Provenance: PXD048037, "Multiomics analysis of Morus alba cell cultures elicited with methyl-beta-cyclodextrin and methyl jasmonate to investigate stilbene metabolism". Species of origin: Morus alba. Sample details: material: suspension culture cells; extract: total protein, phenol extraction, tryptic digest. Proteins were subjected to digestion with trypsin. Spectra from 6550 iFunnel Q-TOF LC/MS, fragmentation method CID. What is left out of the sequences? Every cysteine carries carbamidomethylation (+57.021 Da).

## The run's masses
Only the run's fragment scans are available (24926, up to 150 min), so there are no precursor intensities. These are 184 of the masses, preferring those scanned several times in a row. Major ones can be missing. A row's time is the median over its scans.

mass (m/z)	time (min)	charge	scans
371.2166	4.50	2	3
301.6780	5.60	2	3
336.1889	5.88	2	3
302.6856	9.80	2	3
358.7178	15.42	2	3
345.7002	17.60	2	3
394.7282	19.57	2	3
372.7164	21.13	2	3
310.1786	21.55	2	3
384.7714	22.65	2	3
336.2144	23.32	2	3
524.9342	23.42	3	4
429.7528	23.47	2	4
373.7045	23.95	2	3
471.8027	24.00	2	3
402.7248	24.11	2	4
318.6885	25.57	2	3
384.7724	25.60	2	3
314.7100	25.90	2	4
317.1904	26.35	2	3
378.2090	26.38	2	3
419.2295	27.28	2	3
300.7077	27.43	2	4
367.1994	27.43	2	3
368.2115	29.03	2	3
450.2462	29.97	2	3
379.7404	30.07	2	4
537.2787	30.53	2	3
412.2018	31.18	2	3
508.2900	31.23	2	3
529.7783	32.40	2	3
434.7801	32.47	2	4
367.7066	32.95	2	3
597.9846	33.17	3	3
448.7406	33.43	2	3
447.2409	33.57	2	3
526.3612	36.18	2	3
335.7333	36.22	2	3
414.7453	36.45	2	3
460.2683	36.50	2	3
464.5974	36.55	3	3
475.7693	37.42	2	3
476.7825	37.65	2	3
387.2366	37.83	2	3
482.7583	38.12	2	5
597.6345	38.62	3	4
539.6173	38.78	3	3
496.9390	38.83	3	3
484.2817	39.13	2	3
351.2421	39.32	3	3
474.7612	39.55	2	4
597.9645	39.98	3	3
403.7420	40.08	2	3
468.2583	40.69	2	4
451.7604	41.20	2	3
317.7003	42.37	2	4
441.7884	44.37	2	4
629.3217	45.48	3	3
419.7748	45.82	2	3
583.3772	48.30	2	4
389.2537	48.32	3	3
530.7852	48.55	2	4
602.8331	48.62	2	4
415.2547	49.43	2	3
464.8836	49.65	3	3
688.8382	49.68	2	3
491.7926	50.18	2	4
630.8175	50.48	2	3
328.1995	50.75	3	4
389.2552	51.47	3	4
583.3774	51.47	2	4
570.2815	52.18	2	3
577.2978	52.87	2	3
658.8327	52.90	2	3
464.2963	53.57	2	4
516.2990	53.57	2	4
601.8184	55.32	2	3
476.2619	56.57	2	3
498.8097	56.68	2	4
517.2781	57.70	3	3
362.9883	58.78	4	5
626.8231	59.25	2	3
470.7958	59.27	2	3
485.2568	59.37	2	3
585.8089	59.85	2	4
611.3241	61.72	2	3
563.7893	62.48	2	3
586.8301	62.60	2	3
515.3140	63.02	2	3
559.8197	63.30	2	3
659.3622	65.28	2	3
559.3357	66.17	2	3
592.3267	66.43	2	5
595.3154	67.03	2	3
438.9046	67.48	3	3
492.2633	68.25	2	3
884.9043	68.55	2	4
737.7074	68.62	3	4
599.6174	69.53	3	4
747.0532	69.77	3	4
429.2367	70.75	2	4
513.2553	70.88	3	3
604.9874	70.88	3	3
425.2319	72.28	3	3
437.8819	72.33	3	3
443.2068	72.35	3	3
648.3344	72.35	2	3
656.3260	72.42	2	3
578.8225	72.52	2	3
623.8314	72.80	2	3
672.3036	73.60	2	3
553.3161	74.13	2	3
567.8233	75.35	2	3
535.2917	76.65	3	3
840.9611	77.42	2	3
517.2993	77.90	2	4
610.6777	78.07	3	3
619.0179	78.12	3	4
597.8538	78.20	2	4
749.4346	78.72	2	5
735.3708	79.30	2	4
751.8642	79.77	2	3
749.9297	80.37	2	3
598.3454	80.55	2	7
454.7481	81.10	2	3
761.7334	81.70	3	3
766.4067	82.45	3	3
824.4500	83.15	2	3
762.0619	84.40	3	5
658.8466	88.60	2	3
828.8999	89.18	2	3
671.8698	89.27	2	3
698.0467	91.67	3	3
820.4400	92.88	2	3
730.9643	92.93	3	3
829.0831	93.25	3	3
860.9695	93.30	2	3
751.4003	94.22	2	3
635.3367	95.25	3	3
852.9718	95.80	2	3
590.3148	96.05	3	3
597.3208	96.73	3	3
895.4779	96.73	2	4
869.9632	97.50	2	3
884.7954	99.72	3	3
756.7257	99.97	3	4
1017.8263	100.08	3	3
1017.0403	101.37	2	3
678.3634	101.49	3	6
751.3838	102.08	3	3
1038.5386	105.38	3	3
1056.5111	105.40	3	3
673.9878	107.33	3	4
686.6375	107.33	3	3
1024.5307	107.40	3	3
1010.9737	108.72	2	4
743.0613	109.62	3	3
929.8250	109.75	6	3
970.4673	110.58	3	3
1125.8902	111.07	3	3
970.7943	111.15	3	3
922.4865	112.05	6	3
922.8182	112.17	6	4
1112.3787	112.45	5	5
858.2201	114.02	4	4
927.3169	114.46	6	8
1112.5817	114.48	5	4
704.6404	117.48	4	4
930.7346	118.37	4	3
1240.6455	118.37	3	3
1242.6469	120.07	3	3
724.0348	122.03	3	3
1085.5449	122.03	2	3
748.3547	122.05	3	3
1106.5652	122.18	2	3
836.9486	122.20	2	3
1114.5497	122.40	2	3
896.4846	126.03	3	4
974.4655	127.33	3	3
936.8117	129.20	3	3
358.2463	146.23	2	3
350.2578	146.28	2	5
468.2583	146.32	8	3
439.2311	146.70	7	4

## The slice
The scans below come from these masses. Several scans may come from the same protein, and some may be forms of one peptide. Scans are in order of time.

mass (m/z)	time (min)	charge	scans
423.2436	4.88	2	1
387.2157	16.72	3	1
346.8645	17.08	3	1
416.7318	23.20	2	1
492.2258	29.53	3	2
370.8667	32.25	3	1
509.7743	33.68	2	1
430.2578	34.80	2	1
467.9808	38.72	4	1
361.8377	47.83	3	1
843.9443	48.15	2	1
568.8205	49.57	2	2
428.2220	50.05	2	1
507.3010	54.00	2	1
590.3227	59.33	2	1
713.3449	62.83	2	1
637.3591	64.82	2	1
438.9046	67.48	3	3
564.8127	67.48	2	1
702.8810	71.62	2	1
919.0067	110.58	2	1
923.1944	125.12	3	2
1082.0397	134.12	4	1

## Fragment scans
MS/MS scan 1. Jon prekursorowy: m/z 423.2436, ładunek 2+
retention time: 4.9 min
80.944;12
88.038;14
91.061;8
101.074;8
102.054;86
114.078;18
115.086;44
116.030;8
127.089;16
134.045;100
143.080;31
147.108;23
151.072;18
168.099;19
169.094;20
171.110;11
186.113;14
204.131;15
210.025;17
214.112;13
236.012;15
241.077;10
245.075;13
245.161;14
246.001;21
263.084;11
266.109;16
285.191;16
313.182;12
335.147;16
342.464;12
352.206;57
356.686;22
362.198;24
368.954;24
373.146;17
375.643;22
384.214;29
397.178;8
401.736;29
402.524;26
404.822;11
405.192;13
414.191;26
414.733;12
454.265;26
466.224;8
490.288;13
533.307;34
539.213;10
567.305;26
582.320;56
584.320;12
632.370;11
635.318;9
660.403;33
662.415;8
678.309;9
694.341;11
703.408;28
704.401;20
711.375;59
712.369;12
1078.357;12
Peak labels:
y2 +GK	204.131
y4 +AS	362.198
y5 +K[Carbamyl]	533.307
y6 +V	632.370
y7 +A	703.408
y7^2+	352.206
b2 +AA	143.080
b4 +AV	313.182
a2	115.086
a4	285.191
precursor-NH3^2+	414.733
Candidate: AAAVK[Carbamyl]ASGK
Probability: 85%
Source protein: Elongation factor 1-delta (L484_005497, W9RY62, Morus notabilis)

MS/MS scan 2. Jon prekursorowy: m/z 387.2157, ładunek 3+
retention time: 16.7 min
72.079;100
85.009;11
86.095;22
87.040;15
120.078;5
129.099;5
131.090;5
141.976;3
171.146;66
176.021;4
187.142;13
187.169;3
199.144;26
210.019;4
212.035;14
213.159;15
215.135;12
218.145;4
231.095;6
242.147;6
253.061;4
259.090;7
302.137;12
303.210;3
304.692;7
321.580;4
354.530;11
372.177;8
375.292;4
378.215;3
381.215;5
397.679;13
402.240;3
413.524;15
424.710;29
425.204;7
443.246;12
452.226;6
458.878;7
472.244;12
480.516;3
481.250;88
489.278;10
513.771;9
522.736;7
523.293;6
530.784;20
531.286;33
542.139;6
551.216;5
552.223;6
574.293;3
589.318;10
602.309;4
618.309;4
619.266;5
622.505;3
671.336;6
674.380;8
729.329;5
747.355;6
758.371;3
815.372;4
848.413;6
Peak labels:
y2 +RK	303.210
y4 +GE	489.278
y5 +E	618.309
y6 +E	747.355
y7 +T	848.413
y7^2+	424.710
y8^2+ +I	481.250
y9^2+ +V	530.784
b2 +VV	199.144
y4-NH3	472.244
a2	171.146
precursor-H2O^3+	381.215
int VI	213.159
int TE	231.095
int EE	259.090
int VITE	443.246
immonium V	72.079
immonium L/I	86.095
Candidate: VVITEEGERK
Probability: 99%
Source protein: Heme-binding-like protein (L484_023627, W9RGH7, Morus notabilis)

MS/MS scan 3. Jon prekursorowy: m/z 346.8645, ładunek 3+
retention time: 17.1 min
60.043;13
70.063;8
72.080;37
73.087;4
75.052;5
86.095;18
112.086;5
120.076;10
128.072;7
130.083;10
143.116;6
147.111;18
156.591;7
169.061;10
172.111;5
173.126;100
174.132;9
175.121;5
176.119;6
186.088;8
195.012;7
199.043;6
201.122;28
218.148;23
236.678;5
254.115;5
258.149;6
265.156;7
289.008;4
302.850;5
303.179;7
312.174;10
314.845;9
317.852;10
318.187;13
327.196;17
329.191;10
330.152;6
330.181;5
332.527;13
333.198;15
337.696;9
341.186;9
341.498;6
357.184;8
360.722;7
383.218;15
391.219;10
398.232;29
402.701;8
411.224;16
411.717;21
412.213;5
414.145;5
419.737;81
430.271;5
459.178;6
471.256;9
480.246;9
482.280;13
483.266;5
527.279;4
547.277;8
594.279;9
Peak labels:
y1 +R	175.121
y2 +H	312.174
y2^2+	156.591
y3 +A	383.218
y4 +V	482.280
y5^2+ +K[Carbamyl]	327.196
y6^2+ +Q	391.219
y7^2+ +G	419.737
y8^3+ +L	317.852
b2 +SL	201.122
b3 +G	258.149
y7-NH3^2+	411.224
a2	173.126
precursor-NH3^3+	341.186
int GQ	186.088
immonium V	72.080
immonium L/I	86.095
immonium R-NH3	112.086
a2 isotope	174.132
Candidate: SLGQK[Carbamyl]VAHR
Probability: 90%
Source protein: Catalase (A0A6G8IRL7, Morus alba)

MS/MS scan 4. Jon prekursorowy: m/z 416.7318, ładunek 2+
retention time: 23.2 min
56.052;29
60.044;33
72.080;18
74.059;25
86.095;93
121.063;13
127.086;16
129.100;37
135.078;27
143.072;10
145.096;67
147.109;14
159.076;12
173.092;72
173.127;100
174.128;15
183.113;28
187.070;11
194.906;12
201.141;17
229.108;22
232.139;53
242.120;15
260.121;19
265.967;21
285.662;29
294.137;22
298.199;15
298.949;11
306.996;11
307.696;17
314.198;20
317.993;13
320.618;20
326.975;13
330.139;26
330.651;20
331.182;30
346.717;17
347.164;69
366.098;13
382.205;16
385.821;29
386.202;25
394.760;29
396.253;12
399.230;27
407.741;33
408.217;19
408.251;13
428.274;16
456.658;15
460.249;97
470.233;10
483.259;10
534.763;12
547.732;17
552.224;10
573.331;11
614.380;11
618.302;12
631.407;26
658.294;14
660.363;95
Peak labels:
y2 +GR	232.139
y3 +D	347.164
y4 +I	460.249
y5 +I	573.331
y6 +S	660.363
b2 +TA	173.092
b3 +S	260.121
y3-NH3	330.139
a1	74.059
a2	145.096
precursor-NH3^2+	408.217
immonium S	60.044
immonium L/I	86.095
Candidate: TASIIDGR
Probability: 98%
Source protein: acetylglutamate kinase (L484_014915, W9QZE4, Morus notabilis)

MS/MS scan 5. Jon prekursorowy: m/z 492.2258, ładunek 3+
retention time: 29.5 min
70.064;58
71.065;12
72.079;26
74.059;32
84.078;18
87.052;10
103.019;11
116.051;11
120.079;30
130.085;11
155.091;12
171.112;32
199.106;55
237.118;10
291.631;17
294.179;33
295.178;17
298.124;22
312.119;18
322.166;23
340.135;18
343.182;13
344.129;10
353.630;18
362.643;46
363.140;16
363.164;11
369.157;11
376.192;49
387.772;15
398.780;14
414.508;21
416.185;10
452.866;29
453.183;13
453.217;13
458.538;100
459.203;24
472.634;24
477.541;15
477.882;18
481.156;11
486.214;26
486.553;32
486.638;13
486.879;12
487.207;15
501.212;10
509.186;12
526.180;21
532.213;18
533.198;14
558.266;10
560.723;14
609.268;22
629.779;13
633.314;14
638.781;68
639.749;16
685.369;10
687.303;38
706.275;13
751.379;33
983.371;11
Peak labels: none
Candidate: no confident match

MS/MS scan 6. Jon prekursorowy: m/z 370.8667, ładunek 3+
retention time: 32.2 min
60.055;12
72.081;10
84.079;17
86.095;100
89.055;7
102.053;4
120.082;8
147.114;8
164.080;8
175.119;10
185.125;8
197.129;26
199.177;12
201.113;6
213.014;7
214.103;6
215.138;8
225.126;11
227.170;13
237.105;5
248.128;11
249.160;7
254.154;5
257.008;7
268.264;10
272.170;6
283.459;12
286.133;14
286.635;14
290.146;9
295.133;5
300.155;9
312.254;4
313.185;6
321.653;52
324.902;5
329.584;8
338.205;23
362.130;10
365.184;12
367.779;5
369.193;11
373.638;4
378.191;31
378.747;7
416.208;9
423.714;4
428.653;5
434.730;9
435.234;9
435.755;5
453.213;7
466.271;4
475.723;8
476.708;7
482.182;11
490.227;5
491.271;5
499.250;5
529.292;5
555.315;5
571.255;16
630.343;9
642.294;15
Peak labels:
y1 +R	175.119
y2 +D	290.146
y3^2+ +H	214.103
y5 +SG	571.255
y5^2+	286.133
y6 +A	642.294
y6^2+	321.653
y7^2+ +L	378.191
y8^2+ +L	434.730
y9^2+ +L	491.271
y7-H2O^2+	369.193
b2-H2O	225.126
b3-H2O	338.205
a2	215.138
immonium L/I	86.095
y8^2+ isotope	435.234
Candidate: ELLLASGHDR
Probability: 99%
Source protein: 4,5-DOPA dioxygenase extradiol-like protein (L484_012676, W9QMN9, Morus notabilis)

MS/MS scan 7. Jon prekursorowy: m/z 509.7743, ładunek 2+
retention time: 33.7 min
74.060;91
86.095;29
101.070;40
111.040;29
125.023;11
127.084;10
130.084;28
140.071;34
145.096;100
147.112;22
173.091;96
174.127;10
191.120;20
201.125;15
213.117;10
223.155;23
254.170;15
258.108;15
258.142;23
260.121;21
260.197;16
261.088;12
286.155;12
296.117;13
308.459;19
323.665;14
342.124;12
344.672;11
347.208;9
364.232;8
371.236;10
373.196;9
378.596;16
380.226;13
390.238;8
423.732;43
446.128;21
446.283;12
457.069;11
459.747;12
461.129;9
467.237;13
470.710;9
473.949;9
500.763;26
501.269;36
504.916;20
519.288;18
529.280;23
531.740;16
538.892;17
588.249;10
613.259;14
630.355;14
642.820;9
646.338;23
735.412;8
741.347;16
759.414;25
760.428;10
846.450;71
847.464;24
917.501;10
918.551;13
Peak labels:
y1 +K	147.112
y2 +L	260.197
y5 +QEE	646.338
y6 +L	759.414
y7 +S	846.450
y7^2+	423.732
y8 +A	917.501
b2 +TA	173.091
b3 +S	260.121
b5 +LQ	501.269
y1-NH3	130.084
y3-H2O	371.236
b7-H2O	741.347
a1	74.060
a2	145.096
precursor-H2O^2+	500.763
int QE	258.108
immonium L/I	86.095
immonium Q	101.070
Candidate: TASLQEELK
Probability: 99%
Source protein: Uncharacterized protein (L484_009331, W9R374, Morus notabilis)

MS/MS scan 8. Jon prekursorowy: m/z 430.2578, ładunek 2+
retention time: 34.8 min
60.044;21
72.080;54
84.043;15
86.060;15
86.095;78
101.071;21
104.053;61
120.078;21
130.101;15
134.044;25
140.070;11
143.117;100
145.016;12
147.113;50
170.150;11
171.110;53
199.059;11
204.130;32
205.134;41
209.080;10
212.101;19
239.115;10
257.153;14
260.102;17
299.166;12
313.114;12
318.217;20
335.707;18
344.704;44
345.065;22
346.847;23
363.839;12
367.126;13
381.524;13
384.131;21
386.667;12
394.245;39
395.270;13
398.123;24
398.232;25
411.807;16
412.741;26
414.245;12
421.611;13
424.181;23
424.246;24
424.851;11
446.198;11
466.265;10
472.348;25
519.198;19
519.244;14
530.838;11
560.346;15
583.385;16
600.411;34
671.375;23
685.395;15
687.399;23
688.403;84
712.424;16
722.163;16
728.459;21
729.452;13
Peak labels:
y1 +K	147.113
y4 +ILV	472.348
y5 +Q	600.411
y6 +Q	728.459
b2 +MQ	260.102
y5-NH3	583.385
immonium V	72.080
immonium Q-NH3	84.043
immonium L/I	86.095
immonium Q	101.071
immonium M	104.053
Candidate: MQQILVK
Probability: 90%
Source protein: Clathrin light chain (L484_026403, W9QXZ9, Morus notabilis)

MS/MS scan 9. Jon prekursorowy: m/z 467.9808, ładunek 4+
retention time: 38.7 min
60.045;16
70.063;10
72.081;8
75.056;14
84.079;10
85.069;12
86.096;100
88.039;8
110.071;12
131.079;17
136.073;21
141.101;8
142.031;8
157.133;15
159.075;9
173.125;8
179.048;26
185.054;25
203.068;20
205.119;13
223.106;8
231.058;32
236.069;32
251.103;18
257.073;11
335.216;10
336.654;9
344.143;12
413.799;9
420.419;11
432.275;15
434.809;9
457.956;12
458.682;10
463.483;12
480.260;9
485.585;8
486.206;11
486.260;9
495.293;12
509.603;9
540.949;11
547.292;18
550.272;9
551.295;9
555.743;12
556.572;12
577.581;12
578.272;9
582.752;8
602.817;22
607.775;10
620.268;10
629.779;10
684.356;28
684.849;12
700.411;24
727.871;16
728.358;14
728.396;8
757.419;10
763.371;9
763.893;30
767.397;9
Peak labels:
y3^2+ +VVK	173.125
y4 +S	432.275
y11^2+	602.817
y12^2+ +Y	684.356
y13^2+ +S	727.871
y13^3+	485.585
y14^2+ +A	763.371
b2 +DD	231.058
b3 +L	344.143
a1	88.039
a2	203.068
precursor-H2O^4+	463.483
immonium P	70.063
immonium V	72.081
immonium K-NH3	84.079
immonium L/I	86.096
immonium H	110.071
immonium Y	136.073
Candidate: DDLASYSQHPSHVSVVK
Probability: 90%
Source protein: Stress-response A/B barrel domain-containing protein (L484_027359, W9QUV7, Morus notabilis)

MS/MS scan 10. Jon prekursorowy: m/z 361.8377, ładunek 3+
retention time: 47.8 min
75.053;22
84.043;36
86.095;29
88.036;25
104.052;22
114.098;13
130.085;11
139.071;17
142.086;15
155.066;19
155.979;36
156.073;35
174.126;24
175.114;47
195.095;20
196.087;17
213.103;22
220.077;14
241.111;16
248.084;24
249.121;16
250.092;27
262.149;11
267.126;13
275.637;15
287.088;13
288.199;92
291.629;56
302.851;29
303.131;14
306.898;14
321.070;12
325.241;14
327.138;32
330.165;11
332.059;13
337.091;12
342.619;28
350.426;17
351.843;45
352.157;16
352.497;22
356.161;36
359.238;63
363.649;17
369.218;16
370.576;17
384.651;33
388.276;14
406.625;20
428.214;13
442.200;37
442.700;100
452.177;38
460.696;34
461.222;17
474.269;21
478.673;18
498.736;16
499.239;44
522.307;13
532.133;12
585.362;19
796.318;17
Peak labels:
y2 +IR	288.199
y3 +A	359.238
y4 +D	474.269
y7^2+ +LE[Cation:K]E	442.200
y8^2+ +L	498.736
b7	796.318
precursor-NH3^3+	356.161
immonium E-H2O	84.043
immonium L/I	86.095
Candidate: SLLEEDAIR and a potassium ion in place of a proton (+37.956 Da), position not fixed by the fragments
Probability: 90%
Source protein: Catalase (A0A6G8IRL7, Morus alba)

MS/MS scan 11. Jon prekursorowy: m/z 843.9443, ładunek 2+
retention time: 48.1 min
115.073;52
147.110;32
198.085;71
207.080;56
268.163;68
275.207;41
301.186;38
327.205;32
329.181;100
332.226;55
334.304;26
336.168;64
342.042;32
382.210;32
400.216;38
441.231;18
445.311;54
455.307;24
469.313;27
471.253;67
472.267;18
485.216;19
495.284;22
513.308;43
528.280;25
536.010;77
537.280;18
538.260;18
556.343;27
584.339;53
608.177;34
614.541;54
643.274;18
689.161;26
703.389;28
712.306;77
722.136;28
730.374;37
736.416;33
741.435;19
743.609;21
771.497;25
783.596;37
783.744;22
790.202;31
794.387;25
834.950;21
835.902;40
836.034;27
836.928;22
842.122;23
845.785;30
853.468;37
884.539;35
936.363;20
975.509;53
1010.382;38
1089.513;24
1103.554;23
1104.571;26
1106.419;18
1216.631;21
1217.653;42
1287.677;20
Peak labels:
y1 +K	147.110
y2 +K	275.207
y3 +G	332.226
y4 +I	445.311
y6 +EE	703.389
y9 +GTN	975.509
y10 +Q	1103.554
y11 +L	1216.631
y12 +A	1287.677
y14^2+ +LA	736.416
b4	329.181
b5 +A	400.216
b6 +A	471.253
b7 +L	584.339
y5-H2O	556.343
b3-H2O	198.085
b5-H2O	382.210
a4	301.186
precursor-H2O^2+	834.950
Candidate: GSALAALQGTNEEIGKK
Probability: 90%
Source protein: Elongation factor Tu (L484_025018, W9QVI5, Morus notabilis)

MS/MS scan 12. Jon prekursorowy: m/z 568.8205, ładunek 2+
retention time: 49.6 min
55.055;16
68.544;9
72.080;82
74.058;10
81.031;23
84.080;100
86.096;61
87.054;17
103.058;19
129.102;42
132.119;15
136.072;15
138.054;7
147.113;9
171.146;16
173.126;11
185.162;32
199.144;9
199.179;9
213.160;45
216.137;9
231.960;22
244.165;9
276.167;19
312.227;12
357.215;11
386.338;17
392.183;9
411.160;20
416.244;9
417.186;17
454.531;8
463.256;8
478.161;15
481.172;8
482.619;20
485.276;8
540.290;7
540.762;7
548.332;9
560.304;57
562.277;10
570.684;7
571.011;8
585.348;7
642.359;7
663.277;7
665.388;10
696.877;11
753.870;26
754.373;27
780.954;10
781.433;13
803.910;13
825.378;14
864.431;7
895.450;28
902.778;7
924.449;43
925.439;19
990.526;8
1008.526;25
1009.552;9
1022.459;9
Peak labels:
y2 +TR	276.167
y5 +YLL	665.388
y7 +DD	895.450
y8 +L	1008.526
b3 +KLD	357.215
y8-H2O	990.526
precursor-NH3^2+	560.304
immonium K-NH3	84.080
immonium L/I	86.096
Candidate: KLDDYLLTR
Probability: 99%
Source protein: Elongation factor 1-delta (L484_005497, W9RY62, Morus notabilis)

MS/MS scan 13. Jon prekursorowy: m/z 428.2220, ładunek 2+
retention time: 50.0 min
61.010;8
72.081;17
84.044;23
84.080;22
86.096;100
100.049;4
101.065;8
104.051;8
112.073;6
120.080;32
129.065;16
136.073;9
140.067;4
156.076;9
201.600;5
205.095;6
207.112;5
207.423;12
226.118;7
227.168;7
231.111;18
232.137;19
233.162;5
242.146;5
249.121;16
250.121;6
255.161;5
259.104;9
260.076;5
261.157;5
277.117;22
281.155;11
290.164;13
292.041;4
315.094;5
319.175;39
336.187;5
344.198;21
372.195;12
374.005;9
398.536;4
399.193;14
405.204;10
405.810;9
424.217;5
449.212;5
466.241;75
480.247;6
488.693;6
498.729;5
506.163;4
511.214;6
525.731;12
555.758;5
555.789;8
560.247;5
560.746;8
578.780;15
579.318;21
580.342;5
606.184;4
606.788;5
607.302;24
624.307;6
Peak labels:
y2 +GR	232.137
y3 +S	319.175
y4 +F	466.241
y5 +I	579.318
y5^2+	290.164
b2 +EF	277.117
b5 +IFS	624.307
y4-NH3	449.212
y5-H2O^2+	281.155
b2-H2O	259.104
b3-H2O	372.195
a2	249.121
int FI-CO	233.162
int FI	261.157
immonium E-H2O	84.044
immonium L/I	86.096
immonium F	120.080
Candidate: EFIFSGR
Probability: 80%
Source protein: Aspartyl aminopeptidase (L484_002684, W9S8L4, Morus notabilis), if the peptide is right

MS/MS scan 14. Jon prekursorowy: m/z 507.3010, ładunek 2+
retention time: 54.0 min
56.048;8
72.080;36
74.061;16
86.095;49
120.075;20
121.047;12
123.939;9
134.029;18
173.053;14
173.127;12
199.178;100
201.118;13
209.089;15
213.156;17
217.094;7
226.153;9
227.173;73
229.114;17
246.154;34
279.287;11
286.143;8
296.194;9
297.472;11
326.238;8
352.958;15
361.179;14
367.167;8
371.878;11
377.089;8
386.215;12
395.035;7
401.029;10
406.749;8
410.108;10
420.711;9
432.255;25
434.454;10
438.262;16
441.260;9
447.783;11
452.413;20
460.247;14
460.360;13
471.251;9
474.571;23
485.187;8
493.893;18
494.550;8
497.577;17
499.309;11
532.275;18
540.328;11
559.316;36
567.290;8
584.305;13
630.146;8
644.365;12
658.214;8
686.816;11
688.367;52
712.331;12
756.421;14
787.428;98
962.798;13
Peak labels:
y2 +AR	246.154
y3 +D	361.179
y4 +V	460.247
y5 +V	559.316
y6 +E	688.367
y7 +V	787.428
b2 +LI	227.173
b3 +V	326.238
a2	199.178
int IV	213.156
immonium V	72.080
immonium L/I	86.095
Candidate: LIVEVVDAR
Probability: 99%
Source protein: C2 and GRAM domain-containing protein (L484_014728, W9QPG7, Morus notabilis)

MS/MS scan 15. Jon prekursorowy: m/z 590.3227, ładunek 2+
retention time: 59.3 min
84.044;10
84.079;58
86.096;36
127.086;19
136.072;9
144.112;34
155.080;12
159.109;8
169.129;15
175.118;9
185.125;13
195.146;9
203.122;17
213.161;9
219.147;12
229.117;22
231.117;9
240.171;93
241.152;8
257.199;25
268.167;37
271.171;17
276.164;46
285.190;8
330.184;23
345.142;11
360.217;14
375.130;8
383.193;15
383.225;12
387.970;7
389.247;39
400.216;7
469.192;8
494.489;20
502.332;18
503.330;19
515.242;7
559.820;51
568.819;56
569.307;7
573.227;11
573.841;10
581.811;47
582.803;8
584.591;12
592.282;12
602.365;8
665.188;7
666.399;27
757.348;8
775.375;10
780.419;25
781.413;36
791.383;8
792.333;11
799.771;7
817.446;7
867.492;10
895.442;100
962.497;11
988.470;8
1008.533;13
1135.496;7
Compared with scan 12, the neutral mass is about 43.00 Da heavier. Shared peaks include that scan's y2, y7 and y8. Shifted by that mass: that scan's b3 to 400.216.
Peak labels:
y1 +R	175.118
y2 +T	276.164
y3 +L	389.247
y4 +L	502.332
y6 +DY	780.419
y7 +D	895.442
y8 +L	1008.533
b2 +K[Carbamyl]L	285.190
b3 +D	400.216
b4 +D	515.242
b6 +YL	791.383
b2-NH3	268.167
b3-NH3	383.193
a1	144.112
immonium L/I	86.096
Candidate: K[Carbamyl]LDDYLLTR
Probability: 85%
Source protein: Elongation factor 1-delta (L484_005497, W9RY62, Morus notabilis)

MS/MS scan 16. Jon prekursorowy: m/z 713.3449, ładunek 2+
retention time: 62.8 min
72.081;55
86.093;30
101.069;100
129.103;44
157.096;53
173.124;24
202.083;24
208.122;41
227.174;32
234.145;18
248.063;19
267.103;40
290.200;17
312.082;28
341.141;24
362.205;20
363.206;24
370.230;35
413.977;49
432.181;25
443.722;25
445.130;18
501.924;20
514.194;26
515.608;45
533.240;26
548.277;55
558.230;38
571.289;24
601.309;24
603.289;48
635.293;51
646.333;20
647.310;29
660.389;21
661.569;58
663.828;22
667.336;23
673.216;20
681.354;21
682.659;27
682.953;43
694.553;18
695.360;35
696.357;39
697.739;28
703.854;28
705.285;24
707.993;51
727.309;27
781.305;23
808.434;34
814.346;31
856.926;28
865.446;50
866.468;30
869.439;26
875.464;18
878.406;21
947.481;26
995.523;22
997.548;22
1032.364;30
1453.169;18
Peak labels:
y2 +SK	234.145
y4 +GA	362.205
y5 +W	548.277
y6 +F	695.360
y7 +L	808.434
y8 +G	865.446
y11^2+ +QM[Oxidation]E	635.293
b2 +GV	157.096
b8	878.406
b7-CH4SO	667.336
a2	129.103
immonium V	72.081
immonium Q	101.069
Candidate: GVQM[Oxidation]EGLFWGASK
Probability: 99%
Source protein: Elongation factor 1-delta (L484_005497, W9RY62, Morus notabilis)

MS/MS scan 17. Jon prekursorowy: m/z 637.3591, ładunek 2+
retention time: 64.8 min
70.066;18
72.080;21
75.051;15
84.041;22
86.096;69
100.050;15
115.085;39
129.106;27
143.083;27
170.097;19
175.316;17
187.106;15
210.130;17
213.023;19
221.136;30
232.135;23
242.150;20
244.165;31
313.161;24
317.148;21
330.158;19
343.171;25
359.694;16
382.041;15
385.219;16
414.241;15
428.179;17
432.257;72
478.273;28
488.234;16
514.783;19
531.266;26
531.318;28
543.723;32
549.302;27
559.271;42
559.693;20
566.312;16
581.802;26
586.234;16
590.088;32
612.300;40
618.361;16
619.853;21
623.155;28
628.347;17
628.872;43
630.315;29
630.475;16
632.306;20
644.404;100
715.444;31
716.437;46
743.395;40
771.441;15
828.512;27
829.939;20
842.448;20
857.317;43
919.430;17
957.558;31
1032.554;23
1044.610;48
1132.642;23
Peak labels:
y4	432.257
y5 +V	531.318
y6 +I	644.404
y7 +A	715.444
y9 +EL	957.558
y10 +S	1044.610
y11^2+ +S	566.312
b2 +AA	143.083
b4 +SS	317.148
b6 +EL	559.271
b7 +A	630.315
b8 +I	743.395
b9 +V	842.448
y4-H2O	414.241
b5-H2O	428.179
b7-H2O	612.300
a2	115.085
precursor-H2O^2+	628.347
int VS	187.106
immonium V	72.080
immonium L/I	86.096
Candidate: AASSELAIVSLGR
Probability: 99%
Source protein: Uncharacterized protein (L484_000569, W9SEW8, Morus notabilis)

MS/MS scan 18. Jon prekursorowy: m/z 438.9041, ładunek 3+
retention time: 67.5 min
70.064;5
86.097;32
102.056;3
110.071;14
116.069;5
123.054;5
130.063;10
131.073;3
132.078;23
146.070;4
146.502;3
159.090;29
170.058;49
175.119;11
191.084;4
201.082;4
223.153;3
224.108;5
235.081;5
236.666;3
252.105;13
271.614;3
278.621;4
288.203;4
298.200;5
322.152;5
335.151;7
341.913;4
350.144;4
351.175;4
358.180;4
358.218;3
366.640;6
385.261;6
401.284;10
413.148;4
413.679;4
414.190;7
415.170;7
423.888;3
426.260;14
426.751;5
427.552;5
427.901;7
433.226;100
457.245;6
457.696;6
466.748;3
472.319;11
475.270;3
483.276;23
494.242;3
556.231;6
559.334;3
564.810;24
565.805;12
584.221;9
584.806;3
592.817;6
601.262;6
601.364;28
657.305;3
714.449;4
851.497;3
Peak labels:
y1 +R	175.119
y2 +L	288.203
y3 +L	401.284
y4 +A	472.319
y4^2+	236.666
y5 +E	601.364
y6 +I	714.449
y7 +H	851.497
y7^2+	426.260
y8^2+ +N	483.276
y9^2+ +Y	564.810
b2 +WY	350.144
b4 +NH	601.262
b4-NH3	584.221
b6-NH3^2+	413.679
a2	322.152
precursor-NH3^3+	433.226
int YNH	415.170
immonium L/I	86.097
immonium E	102.056
immonium H	110.071
immonium W	159.090
Candidate: WYNHIEALLR
Probability: 99%
Source protein: Elongation factor 1-delta (L484_005497, W9RY62, Morus notabilis)

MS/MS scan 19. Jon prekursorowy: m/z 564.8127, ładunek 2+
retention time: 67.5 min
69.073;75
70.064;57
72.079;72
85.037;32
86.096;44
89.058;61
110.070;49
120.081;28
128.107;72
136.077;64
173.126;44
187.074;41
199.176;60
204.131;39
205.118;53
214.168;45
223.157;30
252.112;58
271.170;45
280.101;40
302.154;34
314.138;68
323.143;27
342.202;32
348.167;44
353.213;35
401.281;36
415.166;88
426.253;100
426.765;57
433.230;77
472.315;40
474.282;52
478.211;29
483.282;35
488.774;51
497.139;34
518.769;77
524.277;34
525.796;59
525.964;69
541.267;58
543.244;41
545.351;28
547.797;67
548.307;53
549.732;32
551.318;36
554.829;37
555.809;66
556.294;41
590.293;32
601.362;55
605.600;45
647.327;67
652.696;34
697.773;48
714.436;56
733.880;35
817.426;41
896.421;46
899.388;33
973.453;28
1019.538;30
Compared with scan 18, the neutral mass is about 186.08 Da lighter. The peaks in common include that scan's y3, y4, y5, y6, y7^2+ and y8^2+.
Peak labels:
y3 +LLR	401.281
y4 +A	472.315
y5 +E	601.362
y6 +I	714.436
y7^2+ +H	426.253
y8^2+ +N	483.282
b3 +YNH	415.166
y2-NH3	271.170
precursor-H2O^2+	555.809
precursor-NH3^2+	556.294
immonium L/I	86.096
immonium H	110.070
immonium Y	136.077
Candidate: YNHIEALLR
Probability: 85%
Source protein: Elongation factor 1-delta (L484_005497, W9RY62, Morus notabilis)

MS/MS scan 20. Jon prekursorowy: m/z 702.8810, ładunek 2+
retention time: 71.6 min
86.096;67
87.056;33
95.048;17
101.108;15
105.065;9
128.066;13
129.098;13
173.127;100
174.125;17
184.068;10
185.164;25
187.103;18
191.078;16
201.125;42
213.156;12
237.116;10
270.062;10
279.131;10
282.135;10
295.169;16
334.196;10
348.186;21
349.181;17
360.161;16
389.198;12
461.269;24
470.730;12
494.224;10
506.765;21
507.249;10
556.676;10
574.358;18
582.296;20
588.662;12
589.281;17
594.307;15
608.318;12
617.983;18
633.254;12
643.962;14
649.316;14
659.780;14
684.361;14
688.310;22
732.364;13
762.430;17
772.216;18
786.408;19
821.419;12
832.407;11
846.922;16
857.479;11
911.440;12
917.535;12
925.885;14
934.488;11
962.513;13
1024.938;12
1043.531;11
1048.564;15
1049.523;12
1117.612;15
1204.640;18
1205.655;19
Peak labels:
y3 +SNK	348.186
y4 +L	461.269
y5 +I	574.358
y8 +TIE	917.535
y10 +AE	1117.612
y11 +S	1204.640
b2 +SI	201.125
b6	589.281
y11-NH3^2+	594.307
b7-H2O	684.361
a2	173.127
immonium L/I	86.096
immonium N	87.056
immonium K	101.108
Candidate: SISAETIEILSNK
Probability: 99%
Source protein: Alpha-galactosidase (L484_011230, W9SAU4, Morus notabilis)

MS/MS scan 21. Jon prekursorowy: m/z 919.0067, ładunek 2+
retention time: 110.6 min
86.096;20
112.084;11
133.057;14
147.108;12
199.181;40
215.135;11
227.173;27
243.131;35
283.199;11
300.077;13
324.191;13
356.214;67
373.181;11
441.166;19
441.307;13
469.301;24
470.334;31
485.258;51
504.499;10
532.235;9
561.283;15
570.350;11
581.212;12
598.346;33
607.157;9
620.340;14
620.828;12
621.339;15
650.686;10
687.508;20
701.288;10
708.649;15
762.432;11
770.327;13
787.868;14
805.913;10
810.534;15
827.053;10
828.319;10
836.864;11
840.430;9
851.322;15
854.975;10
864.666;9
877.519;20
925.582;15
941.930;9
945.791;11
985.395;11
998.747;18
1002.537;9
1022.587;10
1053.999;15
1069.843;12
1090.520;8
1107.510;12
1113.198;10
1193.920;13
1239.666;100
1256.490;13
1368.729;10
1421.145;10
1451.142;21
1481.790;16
Peak labels:
y4	470.334
y10	1239.666
y10^2+	620.340
y11 +E	1368.729
y12 +L	1481.790
y13^2+ +E	805.913
b2 +LI	227.173
b3 +E	356.214
b4 +L	469.301
b5 +E	598.346
a2	199.181
a4	441.307
a5	570.350
int IELE	485.258
immonium L/I	86.096
Candidate: LIELEPEDLEWPLLK
Probability: 90%
Source protein: Uncharacterized protein (L484_008900, W9RSV6, Morus notabilis)

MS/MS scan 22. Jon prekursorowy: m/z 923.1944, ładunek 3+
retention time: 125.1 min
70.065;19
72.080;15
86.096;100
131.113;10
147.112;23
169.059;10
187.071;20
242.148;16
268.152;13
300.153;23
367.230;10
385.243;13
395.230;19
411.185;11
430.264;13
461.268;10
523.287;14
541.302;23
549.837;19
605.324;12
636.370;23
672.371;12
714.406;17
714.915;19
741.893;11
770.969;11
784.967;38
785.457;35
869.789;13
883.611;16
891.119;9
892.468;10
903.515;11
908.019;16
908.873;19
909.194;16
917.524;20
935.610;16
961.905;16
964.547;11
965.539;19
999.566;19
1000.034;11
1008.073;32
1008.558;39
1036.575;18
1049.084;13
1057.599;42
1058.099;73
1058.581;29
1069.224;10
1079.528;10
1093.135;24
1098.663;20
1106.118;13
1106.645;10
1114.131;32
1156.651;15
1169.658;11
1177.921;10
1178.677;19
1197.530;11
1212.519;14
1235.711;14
Peak labels: none
Candidate: unknown

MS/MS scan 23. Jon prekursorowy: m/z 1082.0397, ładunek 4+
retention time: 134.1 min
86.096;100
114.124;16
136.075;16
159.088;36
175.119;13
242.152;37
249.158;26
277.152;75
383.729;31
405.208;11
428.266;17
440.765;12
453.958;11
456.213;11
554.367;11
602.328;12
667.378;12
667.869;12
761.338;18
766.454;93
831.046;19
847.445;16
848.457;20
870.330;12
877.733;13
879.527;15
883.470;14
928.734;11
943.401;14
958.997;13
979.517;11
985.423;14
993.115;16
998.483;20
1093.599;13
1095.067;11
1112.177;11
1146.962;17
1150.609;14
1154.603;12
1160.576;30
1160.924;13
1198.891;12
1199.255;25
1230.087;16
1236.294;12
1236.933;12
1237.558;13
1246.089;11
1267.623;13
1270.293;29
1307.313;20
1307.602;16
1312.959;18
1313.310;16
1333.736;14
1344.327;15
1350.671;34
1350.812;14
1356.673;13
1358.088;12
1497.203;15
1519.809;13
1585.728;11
Peak labels:
y1 +R	175.119
y4 +PVG	428.266
y7 +PLQ	766.454
y7^2+	383.729
y8 +I	879.527
y12	1333.736
y12^2+	667.378
y13 +W	1519.809
y19^2+	1093.599
y32^3+	1236.294
b2 +LY	277.152
b7	847.445
b21^2+	1246.089
b5-NH3	602.328
b21-NH3^2+	1237.558
a2	249.158
immonium L/I	86.096
immonium Y	136.075
Candidate: LYIQTLDPADEDKFDFDILDTTTIWPEDLIPLQPVGR with a sodium ion in place of a proton (+21.982 Da); the site is not settled
Probability: 40%
Source protein: Catalase (A0A6G8IRL7, Morus alba), if the peptide is right

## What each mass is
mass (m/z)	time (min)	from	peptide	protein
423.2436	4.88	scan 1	AAAVK[Carbamyl]ASGK	Elongation factor 1-delta (W9RY62)
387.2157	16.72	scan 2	VVITEEGERK	Heme-binding-like protein (W9RGH7)
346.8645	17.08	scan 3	SLGQK[Carbamyl]VAHR	Catalase (A0A6G8IRL7)
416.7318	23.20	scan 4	TASIIDGR	acetylglutamate kinase (W9QZE4)
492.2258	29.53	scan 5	unassigned	-
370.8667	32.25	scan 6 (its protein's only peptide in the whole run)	ELLLASGHDR	4,5-DOPA dioxygenase extradiol-like protein (W9QMN9) (rests on one peptide)
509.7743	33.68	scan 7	TASLQEELK	Uncharacterized protein (W9R374)
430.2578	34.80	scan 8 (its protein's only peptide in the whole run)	MQQILVK	Clathrin light chain (W9QXZ9) (rests on one peptide)
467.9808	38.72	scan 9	DDLASYSQHPSHVSVVK	Stress-response A/B barrel domain-containing protein (W9QUV7)
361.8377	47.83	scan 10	SLLEEDAIR and a potassium ion in place of a proton (+37.956 Da), position not fixed by the fragments	Catalase (A0A6G8IRL7)
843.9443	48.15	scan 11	GSALAALQGTNEEIGKK	Elongation factor Tu (W9QVI5)
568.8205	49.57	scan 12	KLDDYLLTR	Elongation factor 1-delta (W9RY62)
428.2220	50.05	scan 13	EFIFSGR (uncertain)	Aspartyl aminopeptidase (W9S8L4), if the peptide is right
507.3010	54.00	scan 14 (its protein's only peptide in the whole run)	LIVEVVDAR	C2 and GRAM domain-containing protein (W9QPG7) (rests on one peptide)
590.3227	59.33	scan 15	K[Carbamyl]LDDYLLTR	Elongation factor 1-delta (W9RY62)
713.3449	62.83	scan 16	GVQM[Oxidation]EGLFWGASK	Elongation factor 1-delta (W9RY62)
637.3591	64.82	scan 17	AASSELAIVSLGR	Uncharacterized protein (W9SEW8)
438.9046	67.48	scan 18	WYNHIEALLR	Elongation factor 1-delta (W9RY62)
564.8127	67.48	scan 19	YNHIEALLR	Elongation factor 1-delta (W9RY62)
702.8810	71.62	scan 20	SISAETIEILSNK	Alpha-galactosidase (W9SAU4)
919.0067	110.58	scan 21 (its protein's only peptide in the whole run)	LIELEPEDLEWPLLK	Uncharacterized protein (W9RSV6) (rests on one peptide)
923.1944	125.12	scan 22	unassigned	-
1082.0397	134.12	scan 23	LYIQTLDPADEDKFDFDILDTTTIWPEDLIPLQPVGR + a sodium ion in place of a proton (+21.982 Da) (site open) (only a guess)	Catalase (A0A6G8IRL7), if the peptide is right

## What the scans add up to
- Scans 1, 12, 15, 16, 18 and 19: 5 peptides of Elongation factor 1-delta (L484_005497, W9RY62, Morus notabilis). These scans cover residues 16-24, 57-66, 124-132 and 163-175 of its 241 residues.
- Scans 3 and 10: 2 peptides of Catalase (A0A6G8IRL7, Morus alba). These scans cover residues 234-242 and 477-485 of its 492 residues. Scan 23 may belong here too.